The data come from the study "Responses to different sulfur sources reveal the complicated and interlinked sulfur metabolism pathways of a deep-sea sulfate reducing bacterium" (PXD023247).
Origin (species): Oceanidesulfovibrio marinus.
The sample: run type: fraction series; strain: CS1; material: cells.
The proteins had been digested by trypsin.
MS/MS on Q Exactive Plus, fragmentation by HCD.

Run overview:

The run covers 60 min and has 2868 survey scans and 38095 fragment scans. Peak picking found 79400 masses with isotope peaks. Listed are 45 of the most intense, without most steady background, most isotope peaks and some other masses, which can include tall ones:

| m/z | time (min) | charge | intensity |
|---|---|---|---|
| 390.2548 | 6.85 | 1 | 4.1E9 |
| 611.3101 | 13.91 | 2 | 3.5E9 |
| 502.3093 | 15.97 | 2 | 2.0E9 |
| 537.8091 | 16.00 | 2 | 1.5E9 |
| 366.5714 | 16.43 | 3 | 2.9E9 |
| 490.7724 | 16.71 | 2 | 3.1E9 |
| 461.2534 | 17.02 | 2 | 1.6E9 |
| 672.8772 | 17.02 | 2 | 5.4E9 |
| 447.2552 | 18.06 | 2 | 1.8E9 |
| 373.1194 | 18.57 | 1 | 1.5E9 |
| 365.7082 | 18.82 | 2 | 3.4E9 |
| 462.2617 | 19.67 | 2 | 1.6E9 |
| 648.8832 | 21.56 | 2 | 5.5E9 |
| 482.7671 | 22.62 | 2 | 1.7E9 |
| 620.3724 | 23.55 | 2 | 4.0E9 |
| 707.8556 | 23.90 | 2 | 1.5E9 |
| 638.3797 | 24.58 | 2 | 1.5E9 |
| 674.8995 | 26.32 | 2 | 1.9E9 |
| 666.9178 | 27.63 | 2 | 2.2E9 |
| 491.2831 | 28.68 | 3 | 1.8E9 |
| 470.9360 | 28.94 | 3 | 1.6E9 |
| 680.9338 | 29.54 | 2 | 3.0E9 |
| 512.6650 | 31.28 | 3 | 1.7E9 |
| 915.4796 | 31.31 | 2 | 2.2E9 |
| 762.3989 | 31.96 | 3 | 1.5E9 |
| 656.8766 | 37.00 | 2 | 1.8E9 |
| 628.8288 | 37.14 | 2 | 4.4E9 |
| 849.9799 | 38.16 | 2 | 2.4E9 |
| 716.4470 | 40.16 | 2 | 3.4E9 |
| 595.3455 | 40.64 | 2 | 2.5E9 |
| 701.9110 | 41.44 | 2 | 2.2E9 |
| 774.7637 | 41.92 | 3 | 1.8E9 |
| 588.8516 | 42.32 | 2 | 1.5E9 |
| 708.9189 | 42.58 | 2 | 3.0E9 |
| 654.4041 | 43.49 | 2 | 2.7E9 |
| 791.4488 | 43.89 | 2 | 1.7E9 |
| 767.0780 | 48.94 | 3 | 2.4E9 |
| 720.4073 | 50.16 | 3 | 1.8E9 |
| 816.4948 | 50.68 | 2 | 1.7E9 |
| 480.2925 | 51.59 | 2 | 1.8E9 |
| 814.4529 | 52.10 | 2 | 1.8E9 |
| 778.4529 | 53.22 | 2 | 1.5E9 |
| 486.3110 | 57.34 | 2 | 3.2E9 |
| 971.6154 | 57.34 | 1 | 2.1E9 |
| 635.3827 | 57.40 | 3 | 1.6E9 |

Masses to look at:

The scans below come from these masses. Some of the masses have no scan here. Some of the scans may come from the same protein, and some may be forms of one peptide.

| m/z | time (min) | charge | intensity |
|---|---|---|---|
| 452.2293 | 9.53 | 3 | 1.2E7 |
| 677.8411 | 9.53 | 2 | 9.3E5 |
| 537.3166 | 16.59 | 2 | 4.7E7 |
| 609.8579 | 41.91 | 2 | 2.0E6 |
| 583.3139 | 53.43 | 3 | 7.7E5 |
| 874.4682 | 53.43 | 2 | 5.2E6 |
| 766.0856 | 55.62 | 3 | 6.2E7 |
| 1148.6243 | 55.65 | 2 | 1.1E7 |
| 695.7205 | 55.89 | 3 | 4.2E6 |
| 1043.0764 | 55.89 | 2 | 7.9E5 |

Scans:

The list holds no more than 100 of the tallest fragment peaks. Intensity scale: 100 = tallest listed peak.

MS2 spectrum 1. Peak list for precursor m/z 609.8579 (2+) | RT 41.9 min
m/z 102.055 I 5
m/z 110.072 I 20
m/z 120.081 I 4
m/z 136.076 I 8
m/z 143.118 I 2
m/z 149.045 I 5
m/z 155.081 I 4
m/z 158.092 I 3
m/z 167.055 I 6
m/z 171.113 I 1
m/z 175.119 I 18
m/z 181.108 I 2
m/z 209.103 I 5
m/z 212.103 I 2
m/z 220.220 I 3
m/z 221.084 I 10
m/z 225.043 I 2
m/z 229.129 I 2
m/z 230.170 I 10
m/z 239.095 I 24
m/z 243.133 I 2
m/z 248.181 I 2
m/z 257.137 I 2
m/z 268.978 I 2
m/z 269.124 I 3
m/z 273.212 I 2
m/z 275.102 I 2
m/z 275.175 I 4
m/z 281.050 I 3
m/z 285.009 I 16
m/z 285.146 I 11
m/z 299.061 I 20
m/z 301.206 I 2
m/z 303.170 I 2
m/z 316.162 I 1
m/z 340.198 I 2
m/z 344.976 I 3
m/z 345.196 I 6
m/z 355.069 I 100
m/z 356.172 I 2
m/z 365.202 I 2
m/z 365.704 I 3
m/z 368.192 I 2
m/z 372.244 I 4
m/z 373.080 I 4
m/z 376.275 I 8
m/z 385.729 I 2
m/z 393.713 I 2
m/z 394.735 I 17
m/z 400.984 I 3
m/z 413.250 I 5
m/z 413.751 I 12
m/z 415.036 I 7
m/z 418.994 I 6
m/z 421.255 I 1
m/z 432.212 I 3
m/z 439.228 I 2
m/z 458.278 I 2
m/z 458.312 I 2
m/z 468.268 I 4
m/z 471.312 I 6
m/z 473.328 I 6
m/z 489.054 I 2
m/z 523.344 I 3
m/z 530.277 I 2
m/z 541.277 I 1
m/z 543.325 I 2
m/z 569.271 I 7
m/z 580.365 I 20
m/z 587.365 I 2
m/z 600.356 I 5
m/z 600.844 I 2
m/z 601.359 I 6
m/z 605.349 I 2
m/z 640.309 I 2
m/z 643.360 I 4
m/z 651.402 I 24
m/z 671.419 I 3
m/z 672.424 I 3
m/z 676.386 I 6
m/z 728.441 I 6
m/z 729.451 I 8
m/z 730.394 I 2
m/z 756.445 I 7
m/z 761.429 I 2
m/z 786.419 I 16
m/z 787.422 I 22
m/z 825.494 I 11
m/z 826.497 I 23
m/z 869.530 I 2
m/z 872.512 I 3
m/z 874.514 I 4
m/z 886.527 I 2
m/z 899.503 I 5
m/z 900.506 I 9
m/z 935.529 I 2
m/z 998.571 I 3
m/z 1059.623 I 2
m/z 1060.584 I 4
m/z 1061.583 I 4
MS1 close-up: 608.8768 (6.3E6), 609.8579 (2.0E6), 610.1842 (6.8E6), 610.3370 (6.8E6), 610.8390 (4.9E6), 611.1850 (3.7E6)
Fragment annotation: y1 175.12 | cleaved tag 230.17 | b1 345.20 | b4 676.39 | y8 874.51 | imm F 120.08 | y1-NH3 158.09 | b2 458.28 | y7 761.43 | b3 605.35 | b6 886.53 | p-H2O++ 600.84 | y2-NH3 229.13 | y5 543.33 | y3-NH3 316.16
First choice: [TMT6plex]-DIFAPLSAR
Reliability: 0.90

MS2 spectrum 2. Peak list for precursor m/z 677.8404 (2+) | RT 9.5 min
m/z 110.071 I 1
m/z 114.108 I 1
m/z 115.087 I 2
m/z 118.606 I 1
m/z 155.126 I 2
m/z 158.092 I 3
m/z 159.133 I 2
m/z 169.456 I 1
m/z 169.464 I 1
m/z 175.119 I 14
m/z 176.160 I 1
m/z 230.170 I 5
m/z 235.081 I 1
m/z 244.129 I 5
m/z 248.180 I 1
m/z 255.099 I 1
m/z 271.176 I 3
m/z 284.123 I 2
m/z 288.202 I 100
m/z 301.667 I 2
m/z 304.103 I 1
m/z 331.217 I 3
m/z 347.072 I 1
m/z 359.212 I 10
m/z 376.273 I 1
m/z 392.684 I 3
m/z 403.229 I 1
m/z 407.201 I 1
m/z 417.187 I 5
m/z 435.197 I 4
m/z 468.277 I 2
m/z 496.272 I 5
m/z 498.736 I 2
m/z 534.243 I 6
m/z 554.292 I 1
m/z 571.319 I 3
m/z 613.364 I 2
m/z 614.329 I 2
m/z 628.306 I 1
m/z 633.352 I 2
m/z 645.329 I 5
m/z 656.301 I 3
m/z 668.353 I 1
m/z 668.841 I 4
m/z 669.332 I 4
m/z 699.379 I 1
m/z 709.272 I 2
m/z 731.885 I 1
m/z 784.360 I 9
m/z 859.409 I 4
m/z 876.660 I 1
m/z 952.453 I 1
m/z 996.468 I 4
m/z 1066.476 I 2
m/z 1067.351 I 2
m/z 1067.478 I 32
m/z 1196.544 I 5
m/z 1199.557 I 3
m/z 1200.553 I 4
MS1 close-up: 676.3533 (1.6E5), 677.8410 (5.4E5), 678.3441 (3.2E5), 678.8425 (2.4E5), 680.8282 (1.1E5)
Fragment annotation: y2 288.20 | b7 1067.48 | y1 175.12 | b1 359.21 | b4 784.36 | b7++ 534.24 | b2 496.27 | cleaved tag 230.17 | y8 996.47 | p-NH3++ 669.33 | p-H2O++ 668.84 | y7 859.41 | y2-NH3 271.18 | y5 571.32 | y1-NH3 158.09 | b3 656.30 | a1 331.22 | b4++ 392.68 | internal-PAD 284.12 | y8++ 498.74 | a2 468.28 | y5-NH3 554.29 | imm H 110.07 | y3 403.23 | b6 952.45 | a3 628.31 | y6 699.38
First choice: [TMT6plex]-EHC[Carbamidomethyl]QPADLR
Reliability: 0.99

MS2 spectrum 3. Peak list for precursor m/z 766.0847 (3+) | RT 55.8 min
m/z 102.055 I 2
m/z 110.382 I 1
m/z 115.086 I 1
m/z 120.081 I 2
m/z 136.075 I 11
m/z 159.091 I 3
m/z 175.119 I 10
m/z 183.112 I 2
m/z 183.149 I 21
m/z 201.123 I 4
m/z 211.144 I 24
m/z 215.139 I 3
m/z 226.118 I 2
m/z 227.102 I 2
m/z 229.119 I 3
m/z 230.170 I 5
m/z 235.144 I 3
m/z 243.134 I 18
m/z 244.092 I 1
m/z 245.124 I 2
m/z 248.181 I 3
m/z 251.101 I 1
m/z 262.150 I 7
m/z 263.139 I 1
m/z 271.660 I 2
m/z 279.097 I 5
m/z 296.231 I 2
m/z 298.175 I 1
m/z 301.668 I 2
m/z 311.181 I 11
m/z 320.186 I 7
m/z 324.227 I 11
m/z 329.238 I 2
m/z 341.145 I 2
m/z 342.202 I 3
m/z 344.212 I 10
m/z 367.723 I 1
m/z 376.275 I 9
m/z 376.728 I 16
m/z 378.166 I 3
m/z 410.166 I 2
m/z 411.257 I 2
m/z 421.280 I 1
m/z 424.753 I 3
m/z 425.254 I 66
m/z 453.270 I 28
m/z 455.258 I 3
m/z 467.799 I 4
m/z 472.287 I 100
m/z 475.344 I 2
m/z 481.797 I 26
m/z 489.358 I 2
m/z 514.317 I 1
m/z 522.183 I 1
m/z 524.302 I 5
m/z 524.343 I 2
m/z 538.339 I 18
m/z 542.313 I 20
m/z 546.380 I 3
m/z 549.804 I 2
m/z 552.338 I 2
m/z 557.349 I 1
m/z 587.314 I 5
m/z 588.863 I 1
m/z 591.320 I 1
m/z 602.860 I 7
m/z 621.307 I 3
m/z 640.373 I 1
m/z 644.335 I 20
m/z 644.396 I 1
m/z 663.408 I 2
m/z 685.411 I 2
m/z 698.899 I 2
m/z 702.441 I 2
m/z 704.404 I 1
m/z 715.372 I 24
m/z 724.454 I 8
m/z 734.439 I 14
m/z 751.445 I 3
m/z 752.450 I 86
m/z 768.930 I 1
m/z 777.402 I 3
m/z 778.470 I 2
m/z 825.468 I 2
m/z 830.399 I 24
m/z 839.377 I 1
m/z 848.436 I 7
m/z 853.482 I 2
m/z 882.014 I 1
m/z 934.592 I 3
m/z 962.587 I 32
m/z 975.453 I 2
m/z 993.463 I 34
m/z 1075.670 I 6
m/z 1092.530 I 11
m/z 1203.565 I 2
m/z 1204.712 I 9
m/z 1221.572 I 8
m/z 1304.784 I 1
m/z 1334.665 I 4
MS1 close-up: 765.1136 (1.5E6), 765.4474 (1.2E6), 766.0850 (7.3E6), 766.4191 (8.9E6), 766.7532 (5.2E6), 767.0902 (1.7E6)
Fragment annotation: y4 472.29 | b5 752.45 | y9 993.46 | b7 962.59 | internal-PLLE 453.27 | y7 715.37 | internal-PL 211.14 | y8 830.40 | internal-PL-CO 183.15 | y6 644.34 | b3 542.31 | internal-LE 243.13 | b5-H2O 734.44 | internal-LPL 324.23 | y10 1092.53 | imm Y 136.08 | b1 344.21 | y1 175.12 | b9 1204.71 | y11 1221.57 | a5 724.45 | y2 262.15 | b8 1075.67 | y5 587.31 | cleaved tag 230.17 | b3-H2O 524.30 | internal-YD 279.10 | internal-IS 201.12 | y12 1334.67 | y4-NH3 455.26 | internal-VY-CO 235.14 | internal-LE-CO 215.14 | internal-LEV 342.20 | internal-VYD 378.17 | a7 934.59 | internal-EV 229.12 | internal-AGDP 341.15 | imm E 102.06 | internal-PLLEV 552.34 | y11-H2O 1203.57 | internal-PLPLLE 663.41 | y2-NH3 245.12 | internal-IS-H2O 183.11 | y9-H2O 975.45 | internal-PLPL 421.28 | internal-VY 263.14 | internal-DAG 244.09 | a3 514.32 | internal-YD-CO 251.10 | internal-PIS 298.18
First choice: [TMT6plex]-NPTPLPLLEVYDAGDPISR
Reliability: 0.99
Another precursor seems to contribute: [TMT6plex]-EAFAEAPQDSFVTMGIK[TMT6plex]/3 at m/z 767.07, with y1 376.28 | y2 489.36 | y3 546.38 | b5 777.40 | y5 778.47 | b6 848.44

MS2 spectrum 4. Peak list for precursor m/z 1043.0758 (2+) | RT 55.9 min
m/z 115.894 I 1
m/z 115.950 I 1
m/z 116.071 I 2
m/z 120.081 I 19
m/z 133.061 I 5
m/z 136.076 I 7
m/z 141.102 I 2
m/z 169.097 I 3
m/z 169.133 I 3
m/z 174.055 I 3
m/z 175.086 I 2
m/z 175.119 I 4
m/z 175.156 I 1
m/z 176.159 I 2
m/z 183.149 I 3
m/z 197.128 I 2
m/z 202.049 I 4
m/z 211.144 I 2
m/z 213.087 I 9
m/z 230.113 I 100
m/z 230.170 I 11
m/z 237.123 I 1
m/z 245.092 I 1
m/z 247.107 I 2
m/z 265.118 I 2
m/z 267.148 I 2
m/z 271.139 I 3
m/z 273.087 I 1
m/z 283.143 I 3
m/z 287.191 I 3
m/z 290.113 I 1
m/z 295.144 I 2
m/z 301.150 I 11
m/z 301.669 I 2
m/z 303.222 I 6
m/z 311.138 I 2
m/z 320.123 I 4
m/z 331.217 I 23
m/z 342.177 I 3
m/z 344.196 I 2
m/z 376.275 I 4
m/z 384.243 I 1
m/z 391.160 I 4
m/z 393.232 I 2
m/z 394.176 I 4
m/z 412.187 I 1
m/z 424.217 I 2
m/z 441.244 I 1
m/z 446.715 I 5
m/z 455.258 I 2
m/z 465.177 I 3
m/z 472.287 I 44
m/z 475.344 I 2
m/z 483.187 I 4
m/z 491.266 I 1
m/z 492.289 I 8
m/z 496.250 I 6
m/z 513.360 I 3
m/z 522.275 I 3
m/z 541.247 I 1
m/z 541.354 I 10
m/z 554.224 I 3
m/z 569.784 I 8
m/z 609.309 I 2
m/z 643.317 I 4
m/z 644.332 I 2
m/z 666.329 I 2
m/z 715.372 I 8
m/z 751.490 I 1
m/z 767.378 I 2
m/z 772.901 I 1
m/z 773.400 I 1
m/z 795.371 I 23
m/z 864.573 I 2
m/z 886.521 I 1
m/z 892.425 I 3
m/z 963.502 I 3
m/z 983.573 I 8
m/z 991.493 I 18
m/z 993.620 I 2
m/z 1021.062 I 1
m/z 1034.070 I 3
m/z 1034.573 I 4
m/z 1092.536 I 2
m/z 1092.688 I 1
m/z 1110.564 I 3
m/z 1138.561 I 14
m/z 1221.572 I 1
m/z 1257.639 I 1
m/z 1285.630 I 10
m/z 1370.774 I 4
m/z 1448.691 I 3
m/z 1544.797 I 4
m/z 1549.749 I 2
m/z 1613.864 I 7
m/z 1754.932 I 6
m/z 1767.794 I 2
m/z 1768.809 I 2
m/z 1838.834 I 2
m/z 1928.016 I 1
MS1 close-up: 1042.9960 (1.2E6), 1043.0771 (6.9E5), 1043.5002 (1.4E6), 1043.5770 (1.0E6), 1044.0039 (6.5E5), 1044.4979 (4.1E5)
Against scan 3, the neutral mass is about 211.10 Da lighter. The peaks in common include that scan's y1, y4, y6, y7, y10 and y11. Shifted by that mass: that scan's b3 to 331.22 (b1 here), b5 to 541.35 (b3 here), b7 to 751.49 (b5 here), b8 to 864.57 (b6 here), b9 to 993.62 (b7 here).
Fragment annotation: y4 472.29 | b1 331.22 | cleaved tag 230.17 | b3 541.35 | y7 715.37 | imm Y 136.08 | b13 1613.86 | y16 1754.93 | a1 303.22 | y14 1544.80 | p-H2O++ isotope 1034.57 | y1 175.12 | b10 1370.77 | a3 513.36 | p-H2O++ 1034.07 | y4-NH3 455.26 | b6 864.57 | b7 993.62 | y6 644.33 | y10 1092.54 | b5 751.49 | y11 1221.57 | b8 1092.69 | y14++ isotope 773.40 | y14++ 772.90
First choice: [TMT6plex]-TPLPLLEVYDAGDPISR
Reliability: 0.99

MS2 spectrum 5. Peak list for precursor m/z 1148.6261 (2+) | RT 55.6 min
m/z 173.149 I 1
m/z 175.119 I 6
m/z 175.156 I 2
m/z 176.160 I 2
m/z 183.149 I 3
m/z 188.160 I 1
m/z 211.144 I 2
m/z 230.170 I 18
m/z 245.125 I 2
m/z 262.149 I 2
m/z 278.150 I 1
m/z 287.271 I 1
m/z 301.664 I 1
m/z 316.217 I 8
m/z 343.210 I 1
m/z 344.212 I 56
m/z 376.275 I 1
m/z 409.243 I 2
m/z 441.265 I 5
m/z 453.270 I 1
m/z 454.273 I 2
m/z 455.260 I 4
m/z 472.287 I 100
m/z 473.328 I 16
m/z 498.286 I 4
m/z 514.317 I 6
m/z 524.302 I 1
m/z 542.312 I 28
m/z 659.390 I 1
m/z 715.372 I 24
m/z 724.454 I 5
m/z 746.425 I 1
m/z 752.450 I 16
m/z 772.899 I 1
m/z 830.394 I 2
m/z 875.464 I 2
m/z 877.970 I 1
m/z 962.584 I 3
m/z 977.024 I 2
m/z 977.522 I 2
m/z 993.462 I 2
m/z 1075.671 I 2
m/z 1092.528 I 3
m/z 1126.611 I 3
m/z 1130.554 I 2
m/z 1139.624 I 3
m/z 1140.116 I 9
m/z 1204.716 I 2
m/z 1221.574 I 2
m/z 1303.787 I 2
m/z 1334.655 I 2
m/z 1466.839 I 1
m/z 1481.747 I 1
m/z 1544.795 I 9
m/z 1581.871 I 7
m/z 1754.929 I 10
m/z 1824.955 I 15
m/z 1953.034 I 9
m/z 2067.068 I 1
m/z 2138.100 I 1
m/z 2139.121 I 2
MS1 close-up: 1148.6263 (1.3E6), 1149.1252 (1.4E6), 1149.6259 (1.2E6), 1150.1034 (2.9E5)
Same neutral mass as scan 3, in a different charge state and at about the same time. Recurring here: scan 3's y2, y4, y7, y8, y9, y10, y11 and y12.
Fragment annotation: y4 472.29 | b1 344.21 | b3 542.31 | y7 715.37 | cleaved tag 230.17 | b5 752.45 | b15 1824.96 | y16 1754.93 | y18 1953.03 | p-NH3++ 1140.12 | y14 1544.80 | a1 316.22 | b12 1581.87 | a3 514.32 | y1 175.12 | a5 724.45 | b2 441.27 | y4-NH3 455.26 | internal-PL-CO 183.15 | y10 1092.53 | p-H2O++ 1139.62 | b7 962.58 | internal-PL 211.14 | y9 993.46 | b9 1204.72 | b8 1075.67 | y11 1221.57 | y18++ isotope 977.52 | b10 1303.79 | y2 262.15 | internal-PTPL 409.24 | y8 830.39 | y4-H2O 454.27 | y12 1334.66 | y2-NH3 245.13 | y18++ 977.02 | b11 1466.84 | y14++ 772.90 | b3-H2O 524.30 | internal-PLLE 453.27 | y16++ 877.97
First choice: [TMT6plex]-NPTPLPLLEVYDAGDPISR
Reliability: 0.99

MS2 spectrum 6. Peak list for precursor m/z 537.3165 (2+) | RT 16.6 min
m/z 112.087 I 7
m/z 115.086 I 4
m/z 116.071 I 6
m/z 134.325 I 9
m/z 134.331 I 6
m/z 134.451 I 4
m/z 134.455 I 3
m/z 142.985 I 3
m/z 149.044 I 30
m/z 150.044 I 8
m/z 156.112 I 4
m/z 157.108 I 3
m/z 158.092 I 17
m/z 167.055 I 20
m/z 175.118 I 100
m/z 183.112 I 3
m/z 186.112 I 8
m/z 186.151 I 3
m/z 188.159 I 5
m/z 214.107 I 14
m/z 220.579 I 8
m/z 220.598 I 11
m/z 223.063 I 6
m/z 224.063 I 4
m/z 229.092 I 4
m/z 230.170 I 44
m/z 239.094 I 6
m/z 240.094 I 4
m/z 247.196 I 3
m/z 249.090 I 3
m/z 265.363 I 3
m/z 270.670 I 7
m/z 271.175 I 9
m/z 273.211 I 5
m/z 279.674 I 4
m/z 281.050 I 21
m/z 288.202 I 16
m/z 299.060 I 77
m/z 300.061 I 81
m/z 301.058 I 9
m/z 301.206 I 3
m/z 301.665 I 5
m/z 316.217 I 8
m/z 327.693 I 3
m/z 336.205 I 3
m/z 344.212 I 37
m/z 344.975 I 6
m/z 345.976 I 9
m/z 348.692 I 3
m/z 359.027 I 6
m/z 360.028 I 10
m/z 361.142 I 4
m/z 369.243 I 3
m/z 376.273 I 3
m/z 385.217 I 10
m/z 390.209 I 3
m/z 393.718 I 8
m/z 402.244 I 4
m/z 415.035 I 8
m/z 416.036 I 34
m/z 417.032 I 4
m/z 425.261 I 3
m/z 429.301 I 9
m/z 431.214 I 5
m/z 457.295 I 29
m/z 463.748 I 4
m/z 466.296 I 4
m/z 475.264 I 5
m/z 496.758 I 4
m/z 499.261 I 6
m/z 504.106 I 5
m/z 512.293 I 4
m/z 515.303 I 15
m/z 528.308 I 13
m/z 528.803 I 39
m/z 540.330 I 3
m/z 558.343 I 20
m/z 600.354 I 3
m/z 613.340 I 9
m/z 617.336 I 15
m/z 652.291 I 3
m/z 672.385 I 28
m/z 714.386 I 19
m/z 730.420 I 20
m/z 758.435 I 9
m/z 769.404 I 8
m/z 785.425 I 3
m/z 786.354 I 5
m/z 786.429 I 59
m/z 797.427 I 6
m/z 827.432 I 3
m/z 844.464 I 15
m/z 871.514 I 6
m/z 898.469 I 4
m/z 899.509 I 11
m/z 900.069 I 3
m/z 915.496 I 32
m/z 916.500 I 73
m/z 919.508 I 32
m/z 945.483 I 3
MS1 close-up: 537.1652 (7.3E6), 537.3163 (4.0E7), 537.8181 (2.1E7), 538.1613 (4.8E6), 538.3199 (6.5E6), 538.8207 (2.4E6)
Fragment annotation: y1 175.12 | b5 786.43 | cleaved tag 230.17 | p-NH3++ 528.80 | b1 344.21 | b2 457.30 | b4 672.39 | y6 730.42 | b3 558.34 | y1-NH3 158.09 | y2 288.20 | y5 617.34 | p-H2O++ 528.31 | b6 899.51 | y3-NH3 385.22 | a2 429.30 | a5 758.44 | y2-NH3 271.18 | b5-NH3 769.40 | a1 316.22 | imm R-NH3 112.09 | a6 871.51 | y4-NH3 499.26 | y3 402.24 | y1-H2O 157.11 | b3-H2O 540.33
First choice: [TMT6plex]-NITNNIR
Reliability: 0.99

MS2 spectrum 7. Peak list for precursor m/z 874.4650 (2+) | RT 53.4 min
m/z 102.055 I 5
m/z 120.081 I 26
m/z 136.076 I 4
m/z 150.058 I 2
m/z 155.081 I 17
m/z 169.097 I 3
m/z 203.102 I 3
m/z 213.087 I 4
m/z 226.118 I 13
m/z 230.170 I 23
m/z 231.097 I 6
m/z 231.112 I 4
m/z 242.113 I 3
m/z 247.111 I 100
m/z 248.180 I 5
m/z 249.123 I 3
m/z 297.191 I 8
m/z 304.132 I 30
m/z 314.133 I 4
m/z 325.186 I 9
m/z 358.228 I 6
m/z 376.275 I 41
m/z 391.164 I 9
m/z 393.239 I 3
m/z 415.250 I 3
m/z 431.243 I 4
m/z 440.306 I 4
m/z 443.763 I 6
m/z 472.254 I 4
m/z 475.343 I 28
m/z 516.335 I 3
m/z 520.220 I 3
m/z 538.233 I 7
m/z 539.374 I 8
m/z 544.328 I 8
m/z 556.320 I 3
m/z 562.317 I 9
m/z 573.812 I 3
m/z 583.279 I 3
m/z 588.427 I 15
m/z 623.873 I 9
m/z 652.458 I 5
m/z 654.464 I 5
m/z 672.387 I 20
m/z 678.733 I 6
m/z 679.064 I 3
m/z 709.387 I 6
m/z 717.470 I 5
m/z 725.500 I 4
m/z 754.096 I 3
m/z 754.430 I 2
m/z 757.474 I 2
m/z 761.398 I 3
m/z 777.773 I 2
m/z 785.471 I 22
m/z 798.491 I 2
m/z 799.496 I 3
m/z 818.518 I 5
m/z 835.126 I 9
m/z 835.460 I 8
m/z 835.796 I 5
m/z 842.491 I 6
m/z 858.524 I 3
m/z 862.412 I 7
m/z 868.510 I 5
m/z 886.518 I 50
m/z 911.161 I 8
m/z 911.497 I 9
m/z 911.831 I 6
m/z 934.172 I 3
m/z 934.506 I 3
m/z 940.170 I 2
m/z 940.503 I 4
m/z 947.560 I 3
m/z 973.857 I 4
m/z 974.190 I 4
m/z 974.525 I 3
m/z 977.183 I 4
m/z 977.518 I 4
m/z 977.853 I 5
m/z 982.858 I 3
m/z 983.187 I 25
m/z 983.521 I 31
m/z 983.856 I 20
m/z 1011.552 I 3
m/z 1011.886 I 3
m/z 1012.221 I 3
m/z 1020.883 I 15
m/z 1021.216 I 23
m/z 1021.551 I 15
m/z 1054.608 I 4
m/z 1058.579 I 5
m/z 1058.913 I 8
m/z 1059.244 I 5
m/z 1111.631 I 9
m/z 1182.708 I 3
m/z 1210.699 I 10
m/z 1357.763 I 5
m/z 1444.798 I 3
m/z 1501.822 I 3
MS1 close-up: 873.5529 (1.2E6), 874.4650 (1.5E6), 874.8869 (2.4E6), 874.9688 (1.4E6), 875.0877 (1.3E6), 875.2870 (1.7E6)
Fragment annotation: y2 247.11 | b6 886.52 | y3 304.13 | imm F 120.08 | cleaved tag 230.17 | b5 785.47 | b4 672.39 | internal-PAG 226.12 | b10 1210.70 | b9 1111.63 | internal-PAGV 325.19 | y4 391.16 | b3 544.33 | y9 862.41 | y5 538.23 | b6-H2O 868.51 | b11 1357.76 | b8 1054.61 | internal-PAGVF 472.25 | b2 431.24 | b13 1501.82 | a3 516.34 | a6 858.52 | internal-SGP 242.11 | y5-H2O 520.22 | a10 1182.71 | b12 1444.80 | a5 757.47 | y1 150.06
First choice: [TMT6plex]-SNIQLTPAGVFSGPM
Reliability: 0.99

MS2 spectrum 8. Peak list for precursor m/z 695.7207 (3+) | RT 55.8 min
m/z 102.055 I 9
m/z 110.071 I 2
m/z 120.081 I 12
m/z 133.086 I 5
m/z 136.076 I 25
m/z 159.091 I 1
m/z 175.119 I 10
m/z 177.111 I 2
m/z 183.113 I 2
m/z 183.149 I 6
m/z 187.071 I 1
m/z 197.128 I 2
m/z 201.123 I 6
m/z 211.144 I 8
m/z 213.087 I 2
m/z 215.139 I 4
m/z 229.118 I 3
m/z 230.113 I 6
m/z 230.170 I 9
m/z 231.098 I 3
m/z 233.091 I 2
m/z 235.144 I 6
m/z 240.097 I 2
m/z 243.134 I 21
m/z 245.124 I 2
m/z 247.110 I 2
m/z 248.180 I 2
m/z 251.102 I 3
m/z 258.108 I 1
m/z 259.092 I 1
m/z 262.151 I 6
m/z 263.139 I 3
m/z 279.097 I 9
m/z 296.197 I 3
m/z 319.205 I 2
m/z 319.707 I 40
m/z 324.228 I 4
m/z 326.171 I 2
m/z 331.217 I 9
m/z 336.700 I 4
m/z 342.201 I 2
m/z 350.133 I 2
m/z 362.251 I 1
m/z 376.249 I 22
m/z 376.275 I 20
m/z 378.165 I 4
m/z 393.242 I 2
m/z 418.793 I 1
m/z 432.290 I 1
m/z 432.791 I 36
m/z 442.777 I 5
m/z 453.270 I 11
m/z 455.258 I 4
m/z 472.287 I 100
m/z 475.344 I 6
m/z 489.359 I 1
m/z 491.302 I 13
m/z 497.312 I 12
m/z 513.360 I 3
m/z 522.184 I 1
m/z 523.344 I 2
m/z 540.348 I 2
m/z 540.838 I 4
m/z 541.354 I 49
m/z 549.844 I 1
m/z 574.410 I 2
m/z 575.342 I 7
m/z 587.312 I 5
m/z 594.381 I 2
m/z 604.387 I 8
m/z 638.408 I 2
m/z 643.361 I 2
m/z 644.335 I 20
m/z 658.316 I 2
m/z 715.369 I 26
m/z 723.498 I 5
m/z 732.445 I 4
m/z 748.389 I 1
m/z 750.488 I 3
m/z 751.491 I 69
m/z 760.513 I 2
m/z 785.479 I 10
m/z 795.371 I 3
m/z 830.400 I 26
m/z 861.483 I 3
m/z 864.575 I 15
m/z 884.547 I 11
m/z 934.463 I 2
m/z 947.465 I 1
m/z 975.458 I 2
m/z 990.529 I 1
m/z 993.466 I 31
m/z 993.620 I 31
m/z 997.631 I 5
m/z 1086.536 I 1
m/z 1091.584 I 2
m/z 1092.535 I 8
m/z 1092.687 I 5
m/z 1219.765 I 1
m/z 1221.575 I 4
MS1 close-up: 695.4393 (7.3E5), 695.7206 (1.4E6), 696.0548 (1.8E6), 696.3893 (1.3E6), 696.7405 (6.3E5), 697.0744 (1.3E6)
Same neutral mass as scan 4, at another charge and at about the same time. Recurring here: scan 4's b7, b8, y1, y4, y6, y7, y10 and y11.
Fragment annotation: y4 472.29 | b5 751.49 | b3 541.35 | y9 993.47 | b7 993.62 | y7 715.37 | y8 830.40 | imm Y 136.08 | internal-LE 243.13 | y6 644.34 | b6 864.58 | internal-PLLE 453.27 | y1 175.12 | internal-YD 279.10 | b1 331.22 | imm E 102.06 | cleaved tag 230.17 | internal-PL 211.14 | y10 1092.54 | internal-PL-CO 183.15 | y2 262.15 | internal-VY-CO 235.14 | internal-IS 201.12 | a5 723.50 | y5 587.31 | b8 1092.69 | y4-NH3 455.26 | internal-VYD 378.17 | y11 1221.58 | internal-LE-CO 215.14 | internal-LPL 324.23 | a3 513.36 | internal-EV 229.12 | internal-VY 263.14 | internal-YD-CO 251.10 | b3-H2O 523.34 | internal-DPI 326.17 | internal-DP 213.09 | internal-YDA 350.13 | internal-IS-H2O 183.11 | y2-NH3 245.12 | internal-LEV 342.20 | y9-H2O 975.46 | b4 638.41 | internal-DA 187.07
First choice: [TMT6plex]-TPLPLLEVYDAGDPISR
Reliability: 0.99

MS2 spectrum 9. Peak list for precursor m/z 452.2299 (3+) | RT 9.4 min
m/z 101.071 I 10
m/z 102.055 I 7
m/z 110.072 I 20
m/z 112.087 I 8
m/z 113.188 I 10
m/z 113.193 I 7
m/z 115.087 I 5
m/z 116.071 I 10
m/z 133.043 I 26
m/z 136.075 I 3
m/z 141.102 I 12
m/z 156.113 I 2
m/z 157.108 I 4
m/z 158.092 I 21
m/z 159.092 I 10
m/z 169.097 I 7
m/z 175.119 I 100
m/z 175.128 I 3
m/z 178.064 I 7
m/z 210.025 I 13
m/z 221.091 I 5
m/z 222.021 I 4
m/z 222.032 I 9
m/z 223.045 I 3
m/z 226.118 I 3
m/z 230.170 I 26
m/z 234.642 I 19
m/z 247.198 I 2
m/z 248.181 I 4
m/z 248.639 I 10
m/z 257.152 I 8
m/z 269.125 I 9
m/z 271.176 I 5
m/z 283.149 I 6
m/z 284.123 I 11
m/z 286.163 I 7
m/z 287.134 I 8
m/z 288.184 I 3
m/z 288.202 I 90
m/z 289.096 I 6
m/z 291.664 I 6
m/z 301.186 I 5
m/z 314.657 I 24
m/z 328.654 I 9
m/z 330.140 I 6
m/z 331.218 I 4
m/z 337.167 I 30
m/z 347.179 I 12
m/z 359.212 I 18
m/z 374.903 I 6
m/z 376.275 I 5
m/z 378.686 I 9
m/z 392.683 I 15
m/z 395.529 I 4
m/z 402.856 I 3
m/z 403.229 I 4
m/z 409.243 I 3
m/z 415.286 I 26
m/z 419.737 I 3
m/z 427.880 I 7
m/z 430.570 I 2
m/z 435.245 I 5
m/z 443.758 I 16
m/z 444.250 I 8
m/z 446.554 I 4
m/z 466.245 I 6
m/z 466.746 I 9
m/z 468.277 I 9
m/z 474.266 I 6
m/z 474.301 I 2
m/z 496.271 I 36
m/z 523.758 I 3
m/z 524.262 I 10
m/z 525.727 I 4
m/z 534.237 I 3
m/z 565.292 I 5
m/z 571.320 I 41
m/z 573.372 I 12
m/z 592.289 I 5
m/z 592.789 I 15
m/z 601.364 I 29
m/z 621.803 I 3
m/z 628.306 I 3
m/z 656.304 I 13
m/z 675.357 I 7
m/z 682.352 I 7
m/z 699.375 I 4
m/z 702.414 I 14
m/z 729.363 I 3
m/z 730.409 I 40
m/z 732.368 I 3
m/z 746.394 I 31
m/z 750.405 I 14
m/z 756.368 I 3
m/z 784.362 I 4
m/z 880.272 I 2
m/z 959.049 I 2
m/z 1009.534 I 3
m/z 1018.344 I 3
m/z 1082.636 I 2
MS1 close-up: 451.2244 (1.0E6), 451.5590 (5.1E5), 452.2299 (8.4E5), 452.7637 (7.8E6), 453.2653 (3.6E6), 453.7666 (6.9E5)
Same neutral mass as scan 2, at another charge and at about the same time. Recurring here: that scan's b4, b4++, b7++, y1, y2, y3, y5 and y6.
Fragment annotation: y1 175.12 | y2 288.20 | y5 571.32 | b2 496.27 | cleaved tag 230.17 | imm C(cam) 133.04 | y1-NH3 158.09 | imm H 110.07 | b1 359.21 | b4++ 392.68 | b3 656.30 | internal-PAD 284.12 | b2++ 248.64 | imm Q 101.07 | b3++ 328.65 | a2 468.28 | imm R-NH3 112.09 | imm E 102.06 | y5++ 286.16 | y6-NH3 682.35 | y4 474.27 | y2-NH3 271.18 | y3 403.23 | y1-H2O 157.11 | a1 331.22 | y6 699.38 | p-NH3+++ 446.55 | b4 784.36 | b7-NH3++ 525.73 | b7++ 534.24 | a4 756.37 | a3 628.31
First choice: [TMT6plex]-EHC[Carbamidomethyl]QPADLR
Reliability: 0.99

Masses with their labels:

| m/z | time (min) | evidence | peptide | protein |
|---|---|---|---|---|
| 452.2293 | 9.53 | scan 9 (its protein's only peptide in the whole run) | [TMT6plex]-EHC[Carbamidomethyl]QPADLR | DUF3987 domain-containing protein (A0ABX6NFW2) (rests on one peptide) |
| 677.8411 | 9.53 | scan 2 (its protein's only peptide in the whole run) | [TMT6plex]-EHC[Carbamidomethyl]QPADLR | DUF3987 domain-containing protein (A0ABX6NFW2) (rests on one peptide) |
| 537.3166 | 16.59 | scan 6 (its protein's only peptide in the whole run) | [TMT6plex]-NITNNIR | TRAP transporter substrate-binding protein (A0ABX6NI76) (rests on one peptide) |
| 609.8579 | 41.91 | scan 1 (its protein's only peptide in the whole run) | [TMT6plex]-DIFAPLSAR | SAM-dependent chlorinase/fluorinase (A0ABX6NKE0) (rests on one peptide) |
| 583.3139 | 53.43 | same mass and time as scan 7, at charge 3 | [TMT6plex]-SNIQLTPAGVFSGPM | Hydro-lyase (A0ABX6NFU8) |
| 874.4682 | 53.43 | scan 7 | [TMT6plex]-SNIQLTPAGVFSGPM | Hydro-lyase (A0ABX6NFU8) |
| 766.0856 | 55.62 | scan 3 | [TMT6plex]-NPTPLPLLEVYDAGDPISR | Hydro-lyase (A0ABX6NFU8) |
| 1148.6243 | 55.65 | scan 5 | [TMT6plex]-NPTPLPLLEVYDAGDPISR | Hydro-lyase (A0ABX6NFU8) |
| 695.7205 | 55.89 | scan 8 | [TMT6plex]-TPLPLLEVYDAGDPISR | Hydro-lyase (A0ABX6NFU8) |
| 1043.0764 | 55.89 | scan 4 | [TMT6plex]-TPLPLLEVYDAGDPISR | Hydro-lyase (A0ABX6NFU8) |

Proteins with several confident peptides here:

- Scans 3, 4, 5, 7 and 8: 3 peptides of Hydro-lyase (E8L03_06735, A0ABX6NFU8). These scans cover residues 52-70 and 143-157 of its 262 residues.